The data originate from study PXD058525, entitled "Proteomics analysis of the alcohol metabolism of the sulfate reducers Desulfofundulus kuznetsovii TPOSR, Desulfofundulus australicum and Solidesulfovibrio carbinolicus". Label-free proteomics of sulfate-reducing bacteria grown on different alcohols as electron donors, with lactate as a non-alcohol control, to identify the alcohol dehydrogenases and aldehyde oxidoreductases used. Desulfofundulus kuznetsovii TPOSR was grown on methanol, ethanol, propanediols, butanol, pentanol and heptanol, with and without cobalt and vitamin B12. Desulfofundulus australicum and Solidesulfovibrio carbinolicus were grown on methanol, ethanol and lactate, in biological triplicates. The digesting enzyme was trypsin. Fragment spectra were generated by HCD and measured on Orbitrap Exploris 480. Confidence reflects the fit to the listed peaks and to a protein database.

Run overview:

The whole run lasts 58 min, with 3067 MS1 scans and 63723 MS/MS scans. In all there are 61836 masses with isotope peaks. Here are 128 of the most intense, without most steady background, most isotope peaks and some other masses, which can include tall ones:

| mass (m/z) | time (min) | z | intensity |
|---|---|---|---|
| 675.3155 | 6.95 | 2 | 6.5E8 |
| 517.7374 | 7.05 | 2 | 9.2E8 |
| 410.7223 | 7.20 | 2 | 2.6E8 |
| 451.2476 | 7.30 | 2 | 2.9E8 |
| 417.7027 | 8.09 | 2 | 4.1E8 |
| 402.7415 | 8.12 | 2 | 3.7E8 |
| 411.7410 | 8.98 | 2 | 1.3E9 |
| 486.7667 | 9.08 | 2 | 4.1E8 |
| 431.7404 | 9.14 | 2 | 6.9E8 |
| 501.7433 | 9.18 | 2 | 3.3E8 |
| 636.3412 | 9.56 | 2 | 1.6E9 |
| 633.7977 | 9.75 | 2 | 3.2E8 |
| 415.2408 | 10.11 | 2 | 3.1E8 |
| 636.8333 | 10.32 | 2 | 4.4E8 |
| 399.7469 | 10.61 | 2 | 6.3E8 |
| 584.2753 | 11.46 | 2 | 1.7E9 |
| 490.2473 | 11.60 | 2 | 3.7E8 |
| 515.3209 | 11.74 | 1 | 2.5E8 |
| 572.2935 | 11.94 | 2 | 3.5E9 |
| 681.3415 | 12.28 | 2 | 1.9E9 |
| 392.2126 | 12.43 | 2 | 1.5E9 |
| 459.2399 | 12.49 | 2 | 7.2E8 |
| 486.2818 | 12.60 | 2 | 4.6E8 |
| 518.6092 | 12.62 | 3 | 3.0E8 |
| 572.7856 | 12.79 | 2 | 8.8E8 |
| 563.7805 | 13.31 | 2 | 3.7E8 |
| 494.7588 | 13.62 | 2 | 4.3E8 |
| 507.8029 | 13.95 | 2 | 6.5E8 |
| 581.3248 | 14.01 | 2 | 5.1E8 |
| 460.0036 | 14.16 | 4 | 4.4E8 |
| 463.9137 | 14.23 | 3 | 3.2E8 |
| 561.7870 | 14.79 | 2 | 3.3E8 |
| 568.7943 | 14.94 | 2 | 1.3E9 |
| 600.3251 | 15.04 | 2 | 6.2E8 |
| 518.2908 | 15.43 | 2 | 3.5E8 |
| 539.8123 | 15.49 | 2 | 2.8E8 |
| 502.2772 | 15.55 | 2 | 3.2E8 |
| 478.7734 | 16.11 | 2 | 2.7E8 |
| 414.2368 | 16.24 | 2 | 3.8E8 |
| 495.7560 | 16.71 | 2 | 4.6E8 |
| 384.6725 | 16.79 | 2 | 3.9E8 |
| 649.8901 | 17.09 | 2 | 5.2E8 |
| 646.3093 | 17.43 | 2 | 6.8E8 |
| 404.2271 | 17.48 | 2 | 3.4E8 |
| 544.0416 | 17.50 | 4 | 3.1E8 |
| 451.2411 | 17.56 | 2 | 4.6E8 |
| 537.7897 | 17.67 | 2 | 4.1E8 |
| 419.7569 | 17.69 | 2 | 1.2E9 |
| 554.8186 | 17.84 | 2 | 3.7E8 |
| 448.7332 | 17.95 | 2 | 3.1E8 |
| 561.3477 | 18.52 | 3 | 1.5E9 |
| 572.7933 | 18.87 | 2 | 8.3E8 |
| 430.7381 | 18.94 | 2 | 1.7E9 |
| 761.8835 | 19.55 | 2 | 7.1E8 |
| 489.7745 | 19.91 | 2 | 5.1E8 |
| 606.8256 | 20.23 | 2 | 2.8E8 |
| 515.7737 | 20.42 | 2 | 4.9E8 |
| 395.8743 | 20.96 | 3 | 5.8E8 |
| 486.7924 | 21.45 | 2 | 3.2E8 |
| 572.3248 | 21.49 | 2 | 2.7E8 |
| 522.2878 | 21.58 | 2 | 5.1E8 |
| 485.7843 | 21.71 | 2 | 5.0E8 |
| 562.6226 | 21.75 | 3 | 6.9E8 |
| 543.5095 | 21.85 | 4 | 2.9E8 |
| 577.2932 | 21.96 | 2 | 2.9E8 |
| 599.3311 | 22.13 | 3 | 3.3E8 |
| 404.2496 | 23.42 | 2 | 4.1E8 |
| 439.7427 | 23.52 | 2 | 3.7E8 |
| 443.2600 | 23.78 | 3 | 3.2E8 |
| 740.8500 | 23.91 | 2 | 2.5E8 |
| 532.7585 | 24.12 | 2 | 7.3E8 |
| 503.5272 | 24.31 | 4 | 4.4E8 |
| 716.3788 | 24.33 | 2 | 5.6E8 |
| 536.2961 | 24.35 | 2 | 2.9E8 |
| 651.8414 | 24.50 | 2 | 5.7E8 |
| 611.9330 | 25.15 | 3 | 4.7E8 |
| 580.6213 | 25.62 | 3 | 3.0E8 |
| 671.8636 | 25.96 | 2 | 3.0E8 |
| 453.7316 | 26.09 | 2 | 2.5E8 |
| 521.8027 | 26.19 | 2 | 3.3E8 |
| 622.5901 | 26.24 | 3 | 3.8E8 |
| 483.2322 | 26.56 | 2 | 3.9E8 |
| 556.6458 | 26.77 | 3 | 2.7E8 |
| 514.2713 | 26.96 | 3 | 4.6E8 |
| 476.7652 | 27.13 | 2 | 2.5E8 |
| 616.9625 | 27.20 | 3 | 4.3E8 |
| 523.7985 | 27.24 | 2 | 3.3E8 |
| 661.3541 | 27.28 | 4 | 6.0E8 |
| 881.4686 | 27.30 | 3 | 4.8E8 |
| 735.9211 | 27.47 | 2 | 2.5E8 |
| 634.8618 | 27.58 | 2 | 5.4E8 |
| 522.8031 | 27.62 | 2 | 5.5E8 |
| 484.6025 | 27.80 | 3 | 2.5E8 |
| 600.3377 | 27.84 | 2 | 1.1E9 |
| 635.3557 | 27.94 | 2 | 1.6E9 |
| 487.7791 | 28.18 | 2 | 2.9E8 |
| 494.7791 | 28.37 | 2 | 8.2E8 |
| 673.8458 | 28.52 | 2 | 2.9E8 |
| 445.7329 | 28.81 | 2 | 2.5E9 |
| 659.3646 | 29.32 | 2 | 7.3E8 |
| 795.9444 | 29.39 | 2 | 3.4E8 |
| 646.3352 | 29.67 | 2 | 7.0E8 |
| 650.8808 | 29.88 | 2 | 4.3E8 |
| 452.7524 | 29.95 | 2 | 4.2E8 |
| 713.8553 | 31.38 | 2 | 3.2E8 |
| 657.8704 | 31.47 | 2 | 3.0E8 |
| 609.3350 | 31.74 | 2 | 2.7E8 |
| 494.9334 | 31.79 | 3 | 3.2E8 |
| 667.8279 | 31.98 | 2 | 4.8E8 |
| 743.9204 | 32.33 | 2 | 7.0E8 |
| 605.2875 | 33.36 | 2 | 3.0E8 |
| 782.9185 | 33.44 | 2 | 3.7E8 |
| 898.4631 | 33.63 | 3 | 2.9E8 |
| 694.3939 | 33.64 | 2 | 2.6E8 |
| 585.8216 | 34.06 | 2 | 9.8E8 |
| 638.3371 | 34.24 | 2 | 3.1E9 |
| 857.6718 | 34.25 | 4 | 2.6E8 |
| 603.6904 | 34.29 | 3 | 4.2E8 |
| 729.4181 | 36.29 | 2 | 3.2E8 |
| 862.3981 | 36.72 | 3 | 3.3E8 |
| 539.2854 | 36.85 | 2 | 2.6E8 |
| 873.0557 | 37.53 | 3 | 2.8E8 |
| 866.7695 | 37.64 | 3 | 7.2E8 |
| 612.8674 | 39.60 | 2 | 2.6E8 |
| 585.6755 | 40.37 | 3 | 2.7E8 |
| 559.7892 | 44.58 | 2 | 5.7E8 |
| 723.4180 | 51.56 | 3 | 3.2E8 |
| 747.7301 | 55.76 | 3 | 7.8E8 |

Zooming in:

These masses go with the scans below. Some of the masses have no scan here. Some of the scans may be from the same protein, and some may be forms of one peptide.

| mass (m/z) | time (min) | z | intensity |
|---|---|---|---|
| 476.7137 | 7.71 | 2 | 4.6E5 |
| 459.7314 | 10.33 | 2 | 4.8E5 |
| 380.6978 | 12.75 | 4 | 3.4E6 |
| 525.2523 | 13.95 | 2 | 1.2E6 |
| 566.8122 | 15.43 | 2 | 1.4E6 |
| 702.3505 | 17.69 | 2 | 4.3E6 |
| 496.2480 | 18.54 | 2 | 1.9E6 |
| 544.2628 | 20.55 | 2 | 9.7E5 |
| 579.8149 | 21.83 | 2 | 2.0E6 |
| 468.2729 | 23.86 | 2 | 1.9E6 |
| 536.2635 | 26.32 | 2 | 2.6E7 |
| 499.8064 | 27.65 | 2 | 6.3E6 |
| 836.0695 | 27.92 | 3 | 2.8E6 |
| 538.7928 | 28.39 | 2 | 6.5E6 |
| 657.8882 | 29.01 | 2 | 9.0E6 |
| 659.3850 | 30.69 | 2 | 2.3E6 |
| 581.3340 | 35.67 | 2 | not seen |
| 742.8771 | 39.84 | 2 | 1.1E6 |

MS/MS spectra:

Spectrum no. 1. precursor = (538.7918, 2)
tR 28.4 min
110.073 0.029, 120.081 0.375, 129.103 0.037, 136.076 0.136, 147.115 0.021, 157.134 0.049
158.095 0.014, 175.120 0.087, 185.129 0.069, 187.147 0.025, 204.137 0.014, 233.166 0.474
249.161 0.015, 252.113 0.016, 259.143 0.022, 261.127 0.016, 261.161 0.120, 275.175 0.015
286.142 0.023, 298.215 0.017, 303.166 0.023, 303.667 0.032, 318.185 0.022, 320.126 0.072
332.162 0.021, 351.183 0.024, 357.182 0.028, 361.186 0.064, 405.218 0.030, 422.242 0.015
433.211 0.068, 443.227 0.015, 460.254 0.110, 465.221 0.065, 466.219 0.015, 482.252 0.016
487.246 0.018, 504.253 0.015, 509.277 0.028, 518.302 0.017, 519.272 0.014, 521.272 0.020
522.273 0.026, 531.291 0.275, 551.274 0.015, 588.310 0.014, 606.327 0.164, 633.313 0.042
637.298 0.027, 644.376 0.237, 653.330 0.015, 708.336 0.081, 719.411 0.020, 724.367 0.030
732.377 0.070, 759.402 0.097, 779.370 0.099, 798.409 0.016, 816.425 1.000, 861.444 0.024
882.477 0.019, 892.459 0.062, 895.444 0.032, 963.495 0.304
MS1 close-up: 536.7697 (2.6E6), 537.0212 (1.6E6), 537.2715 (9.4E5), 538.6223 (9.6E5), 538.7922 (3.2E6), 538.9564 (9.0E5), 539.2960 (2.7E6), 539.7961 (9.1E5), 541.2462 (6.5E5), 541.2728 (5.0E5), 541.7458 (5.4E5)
Assigned peaks: 175.120 [y1 +R] | 361.186 [y3 +GE] | 460.254 [y4 +V] | 531.291 [y5 +A] | 644.376 [y6 +I] | 759.402 [y7 +D] | 816.425 [y8 +G] | 963.495 [y9 +F] | 482.252 [y9++] | 261.161 [b2 +LF] | 318.185 [b3 +G] | 433.211 [b4 +D] | 158.095 [y1-NH3] | 443.227 [y4-NH3] | 798.409 [y8-H2O] | 233.166 [a2] | 405.218 [a4] | 157.134 [int IA-CO] | 185.129 [int IA] | 286.142 [int GDI] | 320.126 [int FGD] | 357.182 [int GDIA] | 120.081 [immonium F]
Peptide call: LFGDIAVGER, probability 99%
Source protein: Uncharacterized protein (C3Y92_18380, A0A4P6HP86, Solidesulfovibrio carbinolicus)

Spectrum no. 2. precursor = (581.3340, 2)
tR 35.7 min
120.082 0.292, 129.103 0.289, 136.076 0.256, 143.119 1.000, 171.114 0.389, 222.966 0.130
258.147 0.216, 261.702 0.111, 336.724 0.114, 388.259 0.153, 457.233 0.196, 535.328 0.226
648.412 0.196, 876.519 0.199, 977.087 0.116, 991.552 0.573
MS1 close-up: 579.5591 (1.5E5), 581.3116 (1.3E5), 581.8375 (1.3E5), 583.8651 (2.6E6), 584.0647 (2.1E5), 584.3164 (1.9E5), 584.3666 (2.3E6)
Assigned peaks: 388.259 [y3 +LQK] | 535.328 [y4 +F] | 648.412 [y5 +L] | 876.519 [y7 +DL] | 991.552 [y8 +D] | 171.114 [b2 +AV] | 129.103 [y1-H2O] | 143.119 [a2] | 258.147 [a3] | 457.233 [int DDLL] | 120.082 [immonium F]
Peptide call: AVDDLLFLQK, probability 99%
Source protein: Uncharacterized protein (C3Y92_18380, A0A4P6HP86, Solidesulfovibrio carbinolicus)

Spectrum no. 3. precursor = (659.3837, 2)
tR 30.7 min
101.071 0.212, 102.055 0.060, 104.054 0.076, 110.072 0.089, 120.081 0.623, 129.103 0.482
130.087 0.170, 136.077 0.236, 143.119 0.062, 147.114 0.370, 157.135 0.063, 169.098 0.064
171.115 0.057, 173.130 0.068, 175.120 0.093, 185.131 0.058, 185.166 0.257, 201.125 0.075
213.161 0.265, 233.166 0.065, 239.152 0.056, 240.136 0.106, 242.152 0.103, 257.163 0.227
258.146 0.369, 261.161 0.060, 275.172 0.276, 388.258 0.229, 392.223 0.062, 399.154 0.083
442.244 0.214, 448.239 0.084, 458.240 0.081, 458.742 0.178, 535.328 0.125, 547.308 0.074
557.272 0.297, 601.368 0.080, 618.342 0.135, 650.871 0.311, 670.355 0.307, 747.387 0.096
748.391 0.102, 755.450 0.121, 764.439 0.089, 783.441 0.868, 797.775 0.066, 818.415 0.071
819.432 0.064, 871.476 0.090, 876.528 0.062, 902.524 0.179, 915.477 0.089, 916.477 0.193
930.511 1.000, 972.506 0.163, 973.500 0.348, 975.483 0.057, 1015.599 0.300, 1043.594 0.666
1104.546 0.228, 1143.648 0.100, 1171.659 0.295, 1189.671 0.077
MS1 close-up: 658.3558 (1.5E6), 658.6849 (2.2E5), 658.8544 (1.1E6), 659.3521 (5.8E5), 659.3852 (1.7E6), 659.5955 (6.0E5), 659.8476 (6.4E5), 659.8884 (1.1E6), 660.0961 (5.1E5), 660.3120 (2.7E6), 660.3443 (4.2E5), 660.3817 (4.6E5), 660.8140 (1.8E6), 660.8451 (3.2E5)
Compared with scan 2, the neutral mass is about 156.10 Da heavier. Recurring here: that scan's y3, y4 and y7.
Assigned peaks: 147.114 [y1 +K] | 275.172 [y2 +Q] | 388.258 [y3 +L] | 535.328 [y4 +F] | 876.528 [y7 +DLL] | 442.244 [b4] | 557.272 [b5 +D] | 670.355 [b6 +L] | 783.441 [b7 +L] | 392.223 [b7++] | 930.511 [b8 +F] | 1043.594 [b9 +L] | 1171.659 [b10 +Q] | 129.103 [y1-H2O] | 130.087 [y1-NH3] | 257.163 [y2-H2O] | 258.146 [y2-NH3] | 1143.648 [y10-H2O] | 755.450 [a7] | 1015.599 [a9] | 650.871 [precursor-NH3++] | 143.119 [int AV-CO] | 171.115 [int AV] | 233.166 [int LF-CO] | 242.152 [int LQ] | 261.161 [int LF] | 101.071 [immonium Q] | 120.081 [immonium F]
Peptide call: RAVDDLLFLQK, probability 99%
Source protein: Uncharacterized protein (C3Y92_18380, A0A4P6HP86, Solidesulfovibrio carbinolicus)
Apparently also in the isolation window: VLMGPAEAVAMAR/2 at m/z 658.35, with 175.120 [y1] | 213.161 [b2] | 448.239 [y4] | 547.308 [y5] | 618.342 [y6] | 747.387 [y7] | 915.477 [y9] | 972.506 [y10]

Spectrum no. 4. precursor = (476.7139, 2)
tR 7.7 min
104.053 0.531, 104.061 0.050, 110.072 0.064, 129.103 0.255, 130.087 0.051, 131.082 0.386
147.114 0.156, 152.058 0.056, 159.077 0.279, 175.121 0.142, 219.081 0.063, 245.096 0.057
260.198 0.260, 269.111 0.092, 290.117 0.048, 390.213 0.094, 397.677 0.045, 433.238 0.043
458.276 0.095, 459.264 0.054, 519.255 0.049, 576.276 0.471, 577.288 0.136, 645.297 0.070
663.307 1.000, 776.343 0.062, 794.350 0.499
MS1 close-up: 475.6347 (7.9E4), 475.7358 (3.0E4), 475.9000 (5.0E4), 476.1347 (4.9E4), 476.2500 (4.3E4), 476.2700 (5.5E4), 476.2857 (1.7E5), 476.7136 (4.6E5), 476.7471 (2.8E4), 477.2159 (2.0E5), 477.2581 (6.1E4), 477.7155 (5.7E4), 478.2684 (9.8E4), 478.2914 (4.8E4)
Assigned peaks: 175.121 [y1 +R] | 390.213 [y3 +TN] | 519.255 [y4 +E] | 576.276 [y5 +G] | 663.307 [y6 +S] | 794.350 [y7 +M] | 397.677 [y7++] | 159.077 [b2 +SA] | 290.117 [b3 +M] | 645.297 [y6-H2O] | 776.343 [y7-H2O] | 131.082 [a2] | 219.081 [int MS] | 104.053 [immonium M]
Peptide call: SAMSGETNR, probability 99%
Source protein: Aspartokinase (C3Y92_08160, A0A4P6HKY7, Solidesulfovibrio carbinolicus)

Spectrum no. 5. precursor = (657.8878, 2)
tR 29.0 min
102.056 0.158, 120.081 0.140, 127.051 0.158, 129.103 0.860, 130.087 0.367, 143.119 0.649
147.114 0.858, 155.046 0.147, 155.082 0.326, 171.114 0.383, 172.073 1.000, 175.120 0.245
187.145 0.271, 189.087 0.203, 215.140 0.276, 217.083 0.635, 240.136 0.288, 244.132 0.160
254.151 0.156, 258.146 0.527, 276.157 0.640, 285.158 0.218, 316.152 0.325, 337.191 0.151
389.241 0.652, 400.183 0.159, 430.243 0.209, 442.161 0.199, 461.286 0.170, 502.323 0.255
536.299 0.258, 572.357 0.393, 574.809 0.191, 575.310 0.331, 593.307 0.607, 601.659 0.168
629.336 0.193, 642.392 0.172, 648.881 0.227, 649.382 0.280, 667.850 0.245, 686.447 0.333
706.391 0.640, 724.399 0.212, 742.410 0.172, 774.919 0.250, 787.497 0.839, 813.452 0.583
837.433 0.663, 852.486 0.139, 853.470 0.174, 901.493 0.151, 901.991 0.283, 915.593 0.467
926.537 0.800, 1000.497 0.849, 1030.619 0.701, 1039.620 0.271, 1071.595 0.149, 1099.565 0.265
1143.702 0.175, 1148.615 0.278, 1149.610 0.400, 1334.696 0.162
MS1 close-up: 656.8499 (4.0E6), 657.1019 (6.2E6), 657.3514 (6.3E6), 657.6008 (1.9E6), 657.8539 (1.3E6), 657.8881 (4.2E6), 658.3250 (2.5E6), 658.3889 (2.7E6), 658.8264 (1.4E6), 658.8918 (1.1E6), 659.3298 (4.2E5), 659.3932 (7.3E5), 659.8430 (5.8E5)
Assigned peaks: 147.114 [y1 +K] | 276.157 [y2 +E] | 389.241 [y3 +L] | 502.323 [y4 +I] | 686.447 [y6 +LA] | 787.497 [y7 +T] | 915.593 [y8 +K] | 1030.619 [y9 +D] | 1143.702 [y10 +L] | 572.357 [y10++] | 172.073 [b2 +GN] | 285.158 [b3 +L] | 400.183 [b4 +D] | 742.410 [b7 +KTL] | 813.452 [b8 +A] | 926.537 [b9 +I] | 1039.620 [b10 +L] | 129.103 [y1-H2O] | 130.087 [y1-NH3] | 258.146 [y2-H2O] | 155.046 [b2-NH3] | 724.399 [b7-H2O] | 648.881 [precursor-H2O++] | 649.382 [precursor-NH3++] | 187.145 [int TL-CO] | 215.140 [int TL] | 244.132 [int DK] | 102.056 [immonium E]
Peptide call: GNLDKTLAILEK, probability 99%
Source protein: Aspartokinase (C3Y92_08160, A0A4P6HKY7, Solidesulfovibrio carbinolicus)
Apparently also in the isolation window: SEVYMLYSPAR/2 at m/z 658.32, with 175.120 [y1] | 217.083 [b2] | 316.152 [b3] | 430.243 [y4] | 593.307 [y5] | 706.391 [y6] | 837.433 [y7] | 1000.497 [y8] | 1099.565 [y9]

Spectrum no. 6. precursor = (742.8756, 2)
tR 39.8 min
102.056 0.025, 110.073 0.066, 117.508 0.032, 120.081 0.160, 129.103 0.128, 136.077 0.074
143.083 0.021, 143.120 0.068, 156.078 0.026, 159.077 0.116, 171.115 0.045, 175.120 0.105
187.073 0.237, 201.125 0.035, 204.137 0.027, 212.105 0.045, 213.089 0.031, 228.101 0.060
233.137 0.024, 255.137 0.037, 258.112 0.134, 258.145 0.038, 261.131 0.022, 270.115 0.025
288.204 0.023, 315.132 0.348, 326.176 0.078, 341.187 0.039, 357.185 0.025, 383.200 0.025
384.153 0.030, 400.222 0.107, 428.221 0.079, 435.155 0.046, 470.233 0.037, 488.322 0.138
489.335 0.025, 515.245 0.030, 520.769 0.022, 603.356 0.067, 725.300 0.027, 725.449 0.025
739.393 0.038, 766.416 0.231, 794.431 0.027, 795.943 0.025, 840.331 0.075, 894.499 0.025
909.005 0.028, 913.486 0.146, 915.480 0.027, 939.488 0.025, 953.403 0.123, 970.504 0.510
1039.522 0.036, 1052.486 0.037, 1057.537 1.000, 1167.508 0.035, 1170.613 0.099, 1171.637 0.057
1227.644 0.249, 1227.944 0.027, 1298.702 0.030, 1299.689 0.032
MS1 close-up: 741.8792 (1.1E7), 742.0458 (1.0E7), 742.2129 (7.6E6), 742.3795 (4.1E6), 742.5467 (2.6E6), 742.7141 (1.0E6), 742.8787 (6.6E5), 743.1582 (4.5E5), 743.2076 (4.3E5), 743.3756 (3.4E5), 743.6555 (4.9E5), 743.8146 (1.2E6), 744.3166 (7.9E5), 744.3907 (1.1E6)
Assigned peaks: 175.120 [y1 +R] | 288.204 [y2 +L] | 488.322 [y4 +TV] | 603.356 [y5 +D] | 766.416 [y6 +Y] | 913.486 [y7 +F] | 970.504 [y8 +G] | 1057.537 [y9 +S] | 1170.613 [y10 +L] | 1227.644 [y11 +G] | 1298.702 [y12 +A] | 187.073 [b2 +DA] | 258.112 [b3 +A] | 315.132 [b4 +G] | 428.221 [b5 +L] | 515.245 [b6 +S] | 1039.522 [y9-H2O] | 520.769 [y9-NH3++] | 159.077 [a2] | 400.222 [a5] | 143.083 [int AA] | 143.120 [int GL-CO] | 171.115 [int GL] | 201.125 [int LS] | 258.145 [int GLS] | 120.081 [immonium F] | 136.077 [immonium Y]
Peptide call: DAAGLSGFYDTVLR, probability 99%
Source protein: Uncharacterized protein (C3Y92_18380, A0A4P6HP86, Solidesulfovibrio carbinolicus)

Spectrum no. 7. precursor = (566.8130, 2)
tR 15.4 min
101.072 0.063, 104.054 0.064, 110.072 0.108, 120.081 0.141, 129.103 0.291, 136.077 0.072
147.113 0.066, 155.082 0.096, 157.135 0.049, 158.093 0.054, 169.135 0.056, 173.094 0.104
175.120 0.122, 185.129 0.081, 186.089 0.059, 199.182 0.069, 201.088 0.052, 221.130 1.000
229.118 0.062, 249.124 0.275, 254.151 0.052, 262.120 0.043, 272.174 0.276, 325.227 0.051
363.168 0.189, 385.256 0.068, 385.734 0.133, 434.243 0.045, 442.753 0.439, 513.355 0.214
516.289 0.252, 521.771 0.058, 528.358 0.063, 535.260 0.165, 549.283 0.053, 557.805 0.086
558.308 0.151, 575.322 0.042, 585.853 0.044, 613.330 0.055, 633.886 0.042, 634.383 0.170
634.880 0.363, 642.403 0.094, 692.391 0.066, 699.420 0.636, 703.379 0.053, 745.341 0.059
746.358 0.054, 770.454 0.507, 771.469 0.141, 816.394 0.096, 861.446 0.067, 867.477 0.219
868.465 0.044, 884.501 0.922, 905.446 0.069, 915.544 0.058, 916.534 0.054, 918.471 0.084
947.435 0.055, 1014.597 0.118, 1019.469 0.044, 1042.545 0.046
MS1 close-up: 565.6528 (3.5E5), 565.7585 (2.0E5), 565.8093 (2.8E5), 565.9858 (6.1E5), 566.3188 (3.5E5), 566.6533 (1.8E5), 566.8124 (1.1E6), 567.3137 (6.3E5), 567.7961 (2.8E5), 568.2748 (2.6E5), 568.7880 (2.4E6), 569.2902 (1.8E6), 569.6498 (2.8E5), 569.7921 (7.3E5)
Assigned peaks: 175.120 [y1 +R] | 272.174 [y2 +P] | 385.256 [y3 +I] | 513.355 [y4 +K] | 642.403 [y5 +E] | 699.420 [y6 +G] | 770.454 [y7 +A] | 385.734 [y7++] | 884.501 [y8 +N] | 442.753 [y8++] | 516.289 [y9++ +F] | 249.124 [b2 +TF] | 363.168 [b3 +N] | 861.446 [b8] | 158.093 [y1-NH3] | 867.477 [y8-NH3] | 434.243 [y8-NH3++] | 221.130 [a2] | 557.805 [precursor-H2O++] | 186.089 [int NA] | 262.120 [int FN] | 120.081 [immonium F]
Peptide call: TFNAGEKIPR, probability 99%
Source protein: Elongation factor P (efp, A0A1M5CUY7, Desulfofundulus australicus)

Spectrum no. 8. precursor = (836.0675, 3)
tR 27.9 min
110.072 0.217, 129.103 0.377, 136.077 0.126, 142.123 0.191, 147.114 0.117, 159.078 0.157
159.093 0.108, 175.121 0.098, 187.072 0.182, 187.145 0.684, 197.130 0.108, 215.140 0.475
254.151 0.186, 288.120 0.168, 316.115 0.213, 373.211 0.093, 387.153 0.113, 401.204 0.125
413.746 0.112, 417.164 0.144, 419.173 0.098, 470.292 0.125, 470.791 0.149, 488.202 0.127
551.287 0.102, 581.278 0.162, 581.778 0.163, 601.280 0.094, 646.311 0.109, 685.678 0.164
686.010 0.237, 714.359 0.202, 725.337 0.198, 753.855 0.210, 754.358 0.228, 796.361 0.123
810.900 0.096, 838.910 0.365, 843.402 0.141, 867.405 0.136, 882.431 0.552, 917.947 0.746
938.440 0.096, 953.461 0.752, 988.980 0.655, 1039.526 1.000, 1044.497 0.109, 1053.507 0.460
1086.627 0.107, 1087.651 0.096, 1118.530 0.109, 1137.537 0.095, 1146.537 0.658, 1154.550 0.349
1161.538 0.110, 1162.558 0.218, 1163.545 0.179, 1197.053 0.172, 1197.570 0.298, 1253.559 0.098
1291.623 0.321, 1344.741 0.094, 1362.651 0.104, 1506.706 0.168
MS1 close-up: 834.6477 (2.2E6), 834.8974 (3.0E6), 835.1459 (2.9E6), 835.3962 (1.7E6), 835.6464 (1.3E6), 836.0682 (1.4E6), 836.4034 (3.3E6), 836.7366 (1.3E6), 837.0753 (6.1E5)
Assigned peaks: 175.121 [y1 +R] | 714.359 [y6] | 843.402 [y7 +E] | 1039.526 [y9 +PV] | 1154.550 [y10 +D] | 1291.623 [y11 +H] | 646.311 [y11++] | 1362.651 [y12 +A] | 725.337 [y13++ +S] | 1506.706 [y14 +G] | 753.855 [y14++] | 838.910 [y16++ +GL] | 882.431 [y17++ +S] | 917.947 [y18++ +A] | 953.461 [y19++ +A] | 988.980 [y20++ +A] | 1053.507 [y21++ +E] | 1146.537 [y23++ +GE] | 1197.053 [y24++ +T] | 215.140 [b2 +LT] | 401.204 [b4 +GE] | 601.280 [b6 +EA] | 1137.537 [y10-NH3] | 1044.497 [y21-H2O++] | 197.130 [b2-H2O] | 254.151 [b3-H2O] | 1197.570 [b14-H2O] | 187.145 [a2] | 373.211 [a4] | 159.078 [int TG] | 187.072 [int GE] | 288.120 [int TGE] | 316.115 [int GEE] | 387.153 [int GEEA] | 417.164 [int TGEE] | 110.072 [immonium H] | 136.077 [immonium Y] | 754.358 [y14++ isotope]
Peptide call: LTGEEAAASGLGSAHDPVEYAAYAR, probability 99%
Source protein: Uncharacterized protein (C3Y92_18380, A0A4P6HP86, Solidesulfovibrio carbinolicus)

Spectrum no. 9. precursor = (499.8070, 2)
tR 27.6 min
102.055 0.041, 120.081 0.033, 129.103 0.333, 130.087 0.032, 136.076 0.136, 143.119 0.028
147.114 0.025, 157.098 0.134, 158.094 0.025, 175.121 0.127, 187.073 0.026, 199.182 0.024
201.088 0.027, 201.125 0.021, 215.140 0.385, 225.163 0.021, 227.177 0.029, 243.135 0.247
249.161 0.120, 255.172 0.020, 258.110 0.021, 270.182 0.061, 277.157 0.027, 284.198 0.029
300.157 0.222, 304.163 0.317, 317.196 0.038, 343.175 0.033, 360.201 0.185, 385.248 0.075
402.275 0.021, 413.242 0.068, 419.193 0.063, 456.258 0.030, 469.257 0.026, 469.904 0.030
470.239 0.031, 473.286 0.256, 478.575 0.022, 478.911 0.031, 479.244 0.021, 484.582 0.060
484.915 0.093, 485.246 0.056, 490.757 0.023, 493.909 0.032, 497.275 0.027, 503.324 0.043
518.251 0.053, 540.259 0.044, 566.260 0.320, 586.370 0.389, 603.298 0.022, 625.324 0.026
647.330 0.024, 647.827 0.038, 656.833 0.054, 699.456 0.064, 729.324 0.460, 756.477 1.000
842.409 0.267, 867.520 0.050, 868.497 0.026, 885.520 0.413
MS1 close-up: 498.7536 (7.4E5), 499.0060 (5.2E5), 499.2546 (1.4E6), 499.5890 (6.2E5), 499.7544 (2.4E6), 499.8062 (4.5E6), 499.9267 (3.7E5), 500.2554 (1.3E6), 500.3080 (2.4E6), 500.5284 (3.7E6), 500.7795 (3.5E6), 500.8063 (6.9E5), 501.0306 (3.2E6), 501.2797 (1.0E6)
Assigned peaks: 175.121 [y1 +R] | 360.201 [y3 +GQ] | 473.286 [y4 +L] | 586.370 [y5 +L] | 699.456 [y6 +L] | 756.477 [y7 +G] | 885.520 [y8 +E] | 243.135 [b2 +IE] | 300.157 [b3 +G] | 413.242 [b4 +L] | 158.094 [y1-NH3] | 343.175 [y3-NH3] | 456.258 [y4-NH3] | 868.497 [y8-NH3] | 215.140 [a2] | 385.248 [a4] | 187.073 [int EG] | 199.182 [int LL-CO] | 227.177 [int LL] | 284.198 [int GLL] | 102.055 [immonium E]
Peptide call: IEGLLLGQR, probability 99%
Source protein: Uncharacterized protein (C3Y92_18380, A0A4P6HP86, Solidesulfovibrio carbinolicus)
Apparently also in the isolation window: GVLYFDER/2 at m/z 499.75, with 157.098 [b2] | 270.182 [b3] | 304.163 [y2] | 419.193 [y3] | 566.260 [y4] | 729.324 [y5] | 842.409 [y6]

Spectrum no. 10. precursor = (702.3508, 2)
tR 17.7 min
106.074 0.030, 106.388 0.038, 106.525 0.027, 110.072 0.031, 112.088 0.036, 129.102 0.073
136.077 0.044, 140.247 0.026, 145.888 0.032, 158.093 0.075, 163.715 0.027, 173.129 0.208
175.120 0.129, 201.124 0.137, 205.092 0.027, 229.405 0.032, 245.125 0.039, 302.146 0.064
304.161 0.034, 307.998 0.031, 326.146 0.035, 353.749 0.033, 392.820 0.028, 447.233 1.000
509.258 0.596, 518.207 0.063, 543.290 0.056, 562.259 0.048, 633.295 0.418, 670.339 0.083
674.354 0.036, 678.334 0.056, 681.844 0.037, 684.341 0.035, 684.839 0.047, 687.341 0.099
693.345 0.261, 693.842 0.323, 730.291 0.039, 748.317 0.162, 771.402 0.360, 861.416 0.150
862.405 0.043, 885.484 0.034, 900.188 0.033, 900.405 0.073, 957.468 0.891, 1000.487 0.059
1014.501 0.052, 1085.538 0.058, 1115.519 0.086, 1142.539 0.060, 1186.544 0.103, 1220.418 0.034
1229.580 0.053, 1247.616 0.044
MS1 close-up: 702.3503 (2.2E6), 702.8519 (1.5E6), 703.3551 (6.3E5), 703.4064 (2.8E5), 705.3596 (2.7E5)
Assigned peaks: 175.120 [y1 +R] | 447.233 [y5] | 562.259 [y6 +D] | 633.295 [y7 +A] | 748.317 [y8 +D] | 861.416 [y9 +L] | 509.258 [y10++ +R] | 201.124 [b2 +SL] | 543.290 [b5 +ADR] | 771.402 [b7 +LD] | 957.468 [b9 +AD] | 1014.501 [b10 +G] | 1085.538 [b11 +A] | 1142.539 [b12 +G] | 1229.580 [b13 +S] | 158.093 [y1-NH3] | 245.125 [y2-NH3] | 302.146 [y3-NH3] | 1000.487 [y10-NH3] | 1115.519 [y11-NH3] | 1186.544 [y12-NH3] | 173.129 [a2] | 693.345 [precursor-H2O++] | 693.842 [precursor-NH3++] | 112.088 [immonium R-NH3]
Peptide call: SLADRLDADGAGSR, probability 99%
Source protein: Uncharacterized protein (C3Y92_18380, A0A4P6HP86, Solidesulfovibrio carbinolicus)

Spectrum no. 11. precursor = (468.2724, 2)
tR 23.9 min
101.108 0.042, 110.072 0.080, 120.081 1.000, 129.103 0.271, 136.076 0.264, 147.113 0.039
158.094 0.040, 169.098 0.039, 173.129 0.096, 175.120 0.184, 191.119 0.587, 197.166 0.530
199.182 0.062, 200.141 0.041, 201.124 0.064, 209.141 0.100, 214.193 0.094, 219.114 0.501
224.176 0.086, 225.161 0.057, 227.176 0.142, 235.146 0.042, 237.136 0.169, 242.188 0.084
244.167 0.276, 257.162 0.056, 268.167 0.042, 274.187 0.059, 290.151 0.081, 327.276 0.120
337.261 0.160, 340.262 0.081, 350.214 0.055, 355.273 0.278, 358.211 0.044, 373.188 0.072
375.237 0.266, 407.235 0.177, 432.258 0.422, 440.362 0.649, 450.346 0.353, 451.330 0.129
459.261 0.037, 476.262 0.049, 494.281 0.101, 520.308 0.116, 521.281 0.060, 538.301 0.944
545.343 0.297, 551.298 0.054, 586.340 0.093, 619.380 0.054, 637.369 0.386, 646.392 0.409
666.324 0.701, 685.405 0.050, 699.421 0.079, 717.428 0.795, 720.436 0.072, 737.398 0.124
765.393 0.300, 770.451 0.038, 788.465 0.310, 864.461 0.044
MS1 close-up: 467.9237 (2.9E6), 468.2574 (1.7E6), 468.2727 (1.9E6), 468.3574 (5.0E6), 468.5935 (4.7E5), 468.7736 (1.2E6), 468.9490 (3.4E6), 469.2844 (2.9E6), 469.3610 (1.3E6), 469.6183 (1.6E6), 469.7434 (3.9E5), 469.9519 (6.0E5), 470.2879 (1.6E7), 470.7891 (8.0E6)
Assigned peaks: 175.120 [y1 +R] | 375.237 [y3 +LS] | 432.258 [y4 +G] | 545.343 [y5 +I] | 646.392 [y6 +T] | 717.428 [y7 +A] | 788.465 [y8 +A] | 219.114 [b2 +FA] | 290.151 [b3 +A] | 158.094 [y1-NH3] | 358.211 [y3-NH3] | 699.421 [y7-H2O] | 350.214 [y7-H2O++] | 770.451 [y8-H2O] | 373.188 [b4-H2O] | 191.119 [a2] | 459.261 [precursor-H2O++] | 120.081 [immonium F]
Peptide call: FAATIGLSR, probability 99%
Source protein: Uncharacterized protein (C3Y92_18380, A0A4P6HP86, Solidesulfovibrio carbinolicus)
Apparently also in the isolation window: HVGLSGDVVYTVR/3 at m/z 467.92, with 237.136 [b2] | 274.187 [y2] | 538.301 [y4] | 551.298 [b6] | 637.369 [y5] | 666.324 [b7] | 765.393 [b8] | 864.461 [b9]

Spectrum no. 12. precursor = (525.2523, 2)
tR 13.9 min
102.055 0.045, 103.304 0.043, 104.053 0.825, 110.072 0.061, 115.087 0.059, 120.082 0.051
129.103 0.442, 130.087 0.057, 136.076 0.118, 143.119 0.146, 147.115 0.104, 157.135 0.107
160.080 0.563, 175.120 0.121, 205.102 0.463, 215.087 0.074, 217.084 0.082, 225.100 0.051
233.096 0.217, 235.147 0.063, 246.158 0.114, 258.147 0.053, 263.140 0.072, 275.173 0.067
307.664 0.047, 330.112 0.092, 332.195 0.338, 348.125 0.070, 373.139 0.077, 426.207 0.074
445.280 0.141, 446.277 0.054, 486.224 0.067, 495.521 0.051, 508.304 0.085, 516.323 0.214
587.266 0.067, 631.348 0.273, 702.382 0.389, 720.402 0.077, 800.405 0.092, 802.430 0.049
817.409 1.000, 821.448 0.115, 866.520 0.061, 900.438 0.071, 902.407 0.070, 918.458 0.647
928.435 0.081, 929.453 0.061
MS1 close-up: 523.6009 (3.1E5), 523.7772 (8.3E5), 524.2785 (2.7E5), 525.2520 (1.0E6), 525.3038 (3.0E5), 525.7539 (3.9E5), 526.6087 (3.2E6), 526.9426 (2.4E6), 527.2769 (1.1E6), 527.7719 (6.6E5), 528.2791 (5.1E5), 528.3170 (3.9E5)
Assigned peaks: 147.115 [y1 +K] | 275.173 [y2 +Q] | 332.195 [y3 +G] | 445.280 [y4 +L] | 516.323 [y5 +A] | 631.348 [y6 +D] | 702.382 [y7 +A] | 817.409 [y8 +D] | 918.458 [y9 +T] | 233.096 [b2 +MT] | 348.125 [b3 +D] | 129.103 [y1-H2O] | 130.087 [y1-NH3] | 258.147 [y2-NH3] | 307.664 [y6-NH3++] | 215.087 [b2-H2O] | 330.112 [b3-H2O] | 205.102 [a2] | 217.084 [int TD] | 373.139 [int DADA] | 104.053 [immonium M]
Peptide call: MTDADALGQK, probability 99%
Source protein: Uncharacterized protein (C3Y92_14425, A0A4P6HMA9, Solidesulfovibrio carbinolicus)

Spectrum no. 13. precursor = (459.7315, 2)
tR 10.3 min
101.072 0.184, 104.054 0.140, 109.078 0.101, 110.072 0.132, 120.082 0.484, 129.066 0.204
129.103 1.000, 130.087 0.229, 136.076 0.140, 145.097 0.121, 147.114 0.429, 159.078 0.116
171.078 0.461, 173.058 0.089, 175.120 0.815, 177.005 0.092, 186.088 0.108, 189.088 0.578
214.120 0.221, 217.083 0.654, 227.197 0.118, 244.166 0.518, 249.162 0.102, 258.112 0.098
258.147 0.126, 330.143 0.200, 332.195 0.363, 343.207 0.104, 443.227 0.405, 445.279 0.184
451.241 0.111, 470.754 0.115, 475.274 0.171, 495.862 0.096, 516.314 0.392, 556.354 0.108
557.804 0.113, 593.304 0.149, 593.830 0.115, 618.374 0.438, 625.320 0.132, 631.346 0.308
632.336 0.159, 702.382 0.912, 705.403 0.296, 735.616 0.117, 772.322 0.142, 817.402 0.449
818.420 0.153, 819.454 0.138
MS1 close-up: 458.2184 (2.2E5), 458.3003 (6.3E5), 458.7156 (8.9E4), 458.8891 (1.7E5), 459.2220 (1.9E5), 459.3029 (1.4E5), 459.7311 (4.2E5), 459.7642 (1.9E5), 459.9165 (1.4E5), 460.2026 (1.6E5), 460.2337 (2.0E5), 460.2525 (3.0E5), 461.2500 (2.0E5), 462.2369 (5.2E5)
Compared with scan 12, this peptide measures about 131.04 Da lighter. Shared peaks include that scan's y1, y3, y4, y5, y6, y7 and y8. Moved by the same mass: that scan's b3 to 217.083 (b2 here).
Assigned peaks: 147.114 [y1 +K] | 332.195 [y3 +GQ] | 445.279 [y4 +L] | 516.314 [y5 +A] | 631.346 [y6 +D] | 702.382 [y7 +A] | 817.402 [y8 +D] | 217.083 [b2 +TD] | 129.103 [y1-H2O] | 130.087 [y1-NH3] | 258.147 [y2-NH3] | 189.088 [a2] | 258.112 [int ADA] | 101.072 [immonium Q]
Peptide call: TDADALGQK, probability 99%
Source protein: Uncharacterized protein (C3Y92_14425, A0A4P6HMA9, Solidesulfovibrio carbinolicus)

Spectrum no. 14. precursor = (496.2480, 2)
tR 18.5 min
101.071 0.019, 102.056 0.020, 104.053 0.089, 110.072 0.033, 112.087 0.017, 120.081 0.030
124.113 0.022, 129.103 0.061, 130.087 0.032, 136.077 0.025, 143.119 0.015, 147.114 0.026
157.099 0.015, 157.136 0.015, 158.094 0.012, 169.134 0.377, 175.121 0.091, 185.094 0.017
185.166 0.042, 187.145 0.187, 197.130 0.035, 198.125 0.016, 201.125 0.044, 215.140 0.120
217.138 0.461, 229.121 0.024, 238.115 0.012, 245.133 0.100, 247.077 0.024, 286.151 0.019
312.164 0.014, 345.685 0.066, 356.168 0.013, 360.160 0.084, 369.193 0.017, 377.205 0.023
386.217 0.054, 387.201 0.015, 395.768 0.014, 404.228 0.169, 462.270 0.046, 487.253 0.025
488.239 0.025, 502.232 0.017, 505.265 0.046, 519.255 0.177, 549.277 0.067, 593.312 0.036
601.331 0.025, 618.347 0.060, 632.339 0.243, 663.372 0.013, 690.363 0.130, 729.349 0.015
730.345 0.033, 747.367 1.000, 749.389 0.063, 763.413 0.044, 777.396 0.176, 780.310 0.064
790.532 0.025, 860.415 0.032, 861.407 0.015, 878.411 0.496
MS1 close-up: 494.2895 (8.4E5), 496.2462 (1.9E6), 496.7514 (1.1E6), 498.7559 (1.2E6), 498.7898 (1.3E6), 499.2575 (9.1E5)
Assigned peaks: 175.121 [y1 +R] | 404.228 [y3 +TQ] | 519.255 [y4 +D] | 632.339 [y5 +I] | 747.367 [y6 +D] | 878.411 [y7 +M] | 245.133 [b2 +IM] | 360.160 [b3 +D] | 158.094 [y1-NH3] | 286.151 [y2-NH3] | 386.217 [y3-H2O] | 387.201 [y3-NH3] | 502.232 [y4-NH3] | 730.345 [y6-NH3] | 217.138 [a2] | 201.125 [int DI-CO] | 229.121 [int DI] | 247.077 [int MD] | 101.071 [immonium Q] | 104.053 [immonium M] | 112.087 [immonium R-NH3]
Peptide call: IMDIDTQR, probability 99%
Source protein: Aspartokinase (C3Y92_08160, A0A4P6HKY7, Solidesulfovibrio carbinolicus)

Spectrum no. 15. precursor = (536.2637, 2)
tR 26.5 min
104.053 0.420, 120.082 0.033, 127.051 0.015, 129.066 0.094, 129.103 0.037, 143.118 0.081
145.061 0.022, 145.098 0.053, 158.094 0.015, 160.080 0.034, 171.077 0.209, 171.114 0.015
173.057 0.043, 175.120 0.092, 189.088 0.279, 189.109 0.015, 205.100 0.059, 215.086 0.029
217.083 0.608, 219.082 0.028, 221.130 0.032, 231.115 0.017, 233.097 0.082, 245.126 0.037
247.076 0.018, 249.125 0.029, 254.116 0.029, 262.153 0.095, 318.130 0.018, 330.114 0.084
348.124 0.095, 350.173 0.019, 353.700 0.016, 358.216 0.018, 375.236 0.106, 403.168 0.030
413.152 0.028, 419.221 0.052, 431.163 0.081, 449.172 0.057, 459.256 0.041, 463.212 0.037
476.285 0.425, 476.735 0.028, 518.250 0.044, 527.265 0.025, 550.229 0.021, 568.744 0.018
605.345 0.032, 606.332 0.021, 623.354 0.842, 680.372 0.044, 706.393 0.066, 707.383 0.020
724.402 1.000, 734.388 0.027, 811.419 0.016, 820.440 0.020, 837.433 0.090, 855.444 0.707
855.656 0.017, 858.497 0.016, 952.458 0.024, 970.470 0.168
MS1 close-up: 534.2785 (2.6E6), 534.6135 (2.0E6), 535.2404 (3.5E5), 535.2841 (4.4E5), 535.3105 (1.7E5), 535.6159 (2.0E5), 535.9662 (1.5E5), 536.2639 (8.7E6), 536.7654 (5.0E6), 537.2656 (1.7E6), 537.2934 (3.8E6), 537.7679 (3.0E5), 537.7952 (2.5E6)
Assigned peaks: 175.120 [y1 +R] | 262.153 [y2 +S] | 375.236 [y3 +I] | 476.285 [y4 +T] | 623.354 [y5 +F] | 724.402 [y6 +T] | 855.444 [y7 +M] | 970.470 [y8 +D] | 217.083 [b2 +TD] | 348.124 [b3 +M] | 449.172 [b4 +T] | 158.094 [y1-NH3] | 245.126 [y2-NH3] | 459.256 [y4-NH3] | 605.345 [y5-H2O] | 606.332 [y5-NH3] | 706.393 [y6-H2O] | 353.700 [y6-H2O++] | 837.433 [y7-H2O] | 419.221 [y7-H2O++] | 952.458 [y8-H2O] | 476.735 [y8-H2O++] | 330.114 [b3-H2O] | 431.163 [b4-H2O] | 189.088 [a2] | 205.100 [int MT-CO] | 215.086 [int MT-H2O] | 219.082 [int DM-CO] | 221.130 [int TF-CO] | 231.115 [int TF-H2O] | 233.097 [int MT] | 247.076 [int DM] | 249.125 [int TF] | 350.173 [int TFT] | 104.053 [immonium M] | 120.082 [immonium F]
Peptide call: TDMTFTISR, probability 99%
Source protein: Aspartokinase (C3Y92_08160, A0A4P6HKY7, Solidesulfovibrio carbinolicus)

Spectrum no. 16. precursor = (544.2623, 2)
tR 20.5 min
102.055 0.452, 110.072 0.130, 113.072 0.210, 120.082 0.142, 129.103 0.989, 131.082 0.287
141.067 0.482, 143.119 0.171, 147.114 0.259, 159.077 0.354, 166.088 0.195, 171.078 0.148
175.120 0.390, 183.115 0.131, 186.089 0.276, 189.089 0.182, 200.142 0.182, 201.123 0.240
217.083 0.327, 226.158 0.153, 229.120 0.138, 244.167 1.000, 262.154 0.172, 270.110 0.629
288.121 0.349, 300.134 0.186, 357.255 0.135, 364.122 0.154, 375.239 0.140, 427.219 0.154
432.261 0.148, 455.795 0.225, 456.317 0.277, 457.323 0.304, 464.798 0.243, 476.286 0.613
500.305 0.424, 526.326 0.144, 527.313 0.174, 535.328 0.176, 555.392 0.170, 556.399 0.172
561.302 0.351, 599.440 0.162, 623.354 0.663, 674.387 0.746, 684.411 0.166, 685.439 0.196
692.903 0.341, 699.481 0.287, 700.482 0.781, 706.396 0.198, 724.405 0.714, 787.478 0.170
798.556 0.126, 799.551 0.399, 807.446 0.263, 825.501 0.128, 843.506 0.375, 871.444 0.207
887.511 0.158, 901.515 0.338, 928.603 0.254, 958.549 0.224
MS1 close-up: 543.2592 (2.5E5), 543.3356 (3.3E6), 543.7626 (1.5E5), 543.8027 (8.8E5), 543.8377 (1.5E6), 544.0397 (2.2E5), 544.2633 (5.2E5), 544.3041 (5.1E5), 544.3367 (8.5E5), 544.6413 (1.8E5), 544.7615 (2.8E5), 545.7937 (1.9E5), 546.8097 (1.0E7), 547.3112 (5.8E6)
Against scan 15, the neutral mass is about 16.00 Da heavier. Shared peaks include that scan's b2, y1, y2, y3, y4, y5 and y6. Shifted by that mass: that scan's b3 to 364.122, y7 to 871.444.
Assigned peaks: 175.120 [y1 +R] | 262.154 [y2 +S] | 375.239 [y3 +I] | 476.286 [y4 +T] | 623.354 [y5 +F] | 724.405 [y6 +T] | 871.444 [y7 +M(ox)] | 217.083 [b2 +TD] | 364.122 [b3 +M(ox)] | 706.396 [y6-H2O] | 807.446 [y7-CH4SO] | 427.219 [y7-H2O++] | 189.089 [a2] | 120.082 [immonium F]
Peptide call: TDM(ox)TFTISR, probability 99%
Source protein: Aspartokinase (C3Y92_08160, A0A4P6HKY7, Solidesulfovibrio carbinolicus)
Apparently also in the isolation window: GTEVTLKIPK/2 at m/z 543.33, with 147.114 [y1] | 159.077 [b2] | 244.167 [y2] | 288.121 [b3] | 357.255 [y3] | 699.481 [y6] | 798.556 [y7]

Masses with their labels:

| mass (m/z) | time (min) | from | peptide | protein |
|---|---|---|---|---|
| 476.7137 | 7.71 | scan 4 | SAMSGETNR | Aspartokinase (A0A4P6HKY7) |
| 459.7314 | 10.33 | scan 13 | TDADALGQK | Uncharacterized protein (A0A4P6HMA9) |
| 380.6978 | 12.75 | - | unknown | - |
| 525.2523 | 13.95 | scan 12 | MTDADALGQK | Uncharacterized protein (A0A4P6HMA9) |
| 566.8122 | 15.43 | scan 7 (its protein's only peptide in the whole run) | TFNAGEKIPR | efp (rests on one peptide) |
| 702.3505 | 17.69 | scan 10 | SLADRLDADGAGSR | Uncharacterized protein (A0A4P6HP86) |
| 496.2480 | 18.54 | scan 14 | IMDIDTQR | Aspartokinase (A0A4P6HKY7) |
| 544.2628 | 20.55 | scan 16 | TDM(ox)TFTISR | Aspartokinase (A0A4P6HKY7) |
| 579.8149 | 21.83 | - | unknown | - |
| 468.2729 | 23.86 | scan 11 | FAATIGLSR | Uncharacterized protein (A0A4P6HP86) |
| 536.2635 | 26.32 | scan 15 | TDMTFTISR | Aspartokinase (A0A4P6HKY7) |
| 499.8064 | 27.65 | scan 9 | IEGLLLGQR | Uncharacterized protein (A0A4P6HP86) |
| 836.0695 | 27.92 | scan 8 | LTGEEAAASGLGSAHDPVEYAAYAR | Uncharacterized protein (A0A4P6HP86) |
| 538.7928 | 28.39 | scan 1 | LFGDIAVGER | Uncharacterized protein (A0A4P6HP86) |
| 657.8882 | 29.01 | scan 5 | GNLDKTLAILEK | Aspartokinase (A0A4P6HKY7) |
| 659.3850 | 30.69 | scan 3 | RAVDDLLFLQK | Uncharacterized protein (A0A4P6HP86) |
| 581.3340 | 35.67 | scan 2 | AVDDLLFLQK | Uncharacterized protein (A0A4P6HP86) |
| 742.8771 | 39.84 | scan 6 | DAAGLSGFYDTVLR | Uncharacterized protein (A0A4P6HP86) |

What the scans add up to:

- Scans 1, 2, 3, 6, 8, 9, 10 and 11: 8 peptides of Uncharacterized protein (C3Y92_18380, A0A4P6HP86, Solidesulfovibrio carbinolicus). These scans cover residues 61-70, 75-85, 151-184 and 186-222 of its 276 residues.
- Scans 4, 5, 14, 15 and 16: 4 peptides of Aspartokinase (C3Y92_08160, A0A4P6HKY7, Solidesulfovibrio carbinolicus). These scans cover residues 41-49, 113-120 and 303-323 of its 410 residues.
- Scans 12 and 13: 2 peptides of Uncharacterized protein (C3Y92_14425, A0A4P6HMA9, Solidesulfovibrio carbinolicus). These scans cover residues 1-10 of its 165 residues.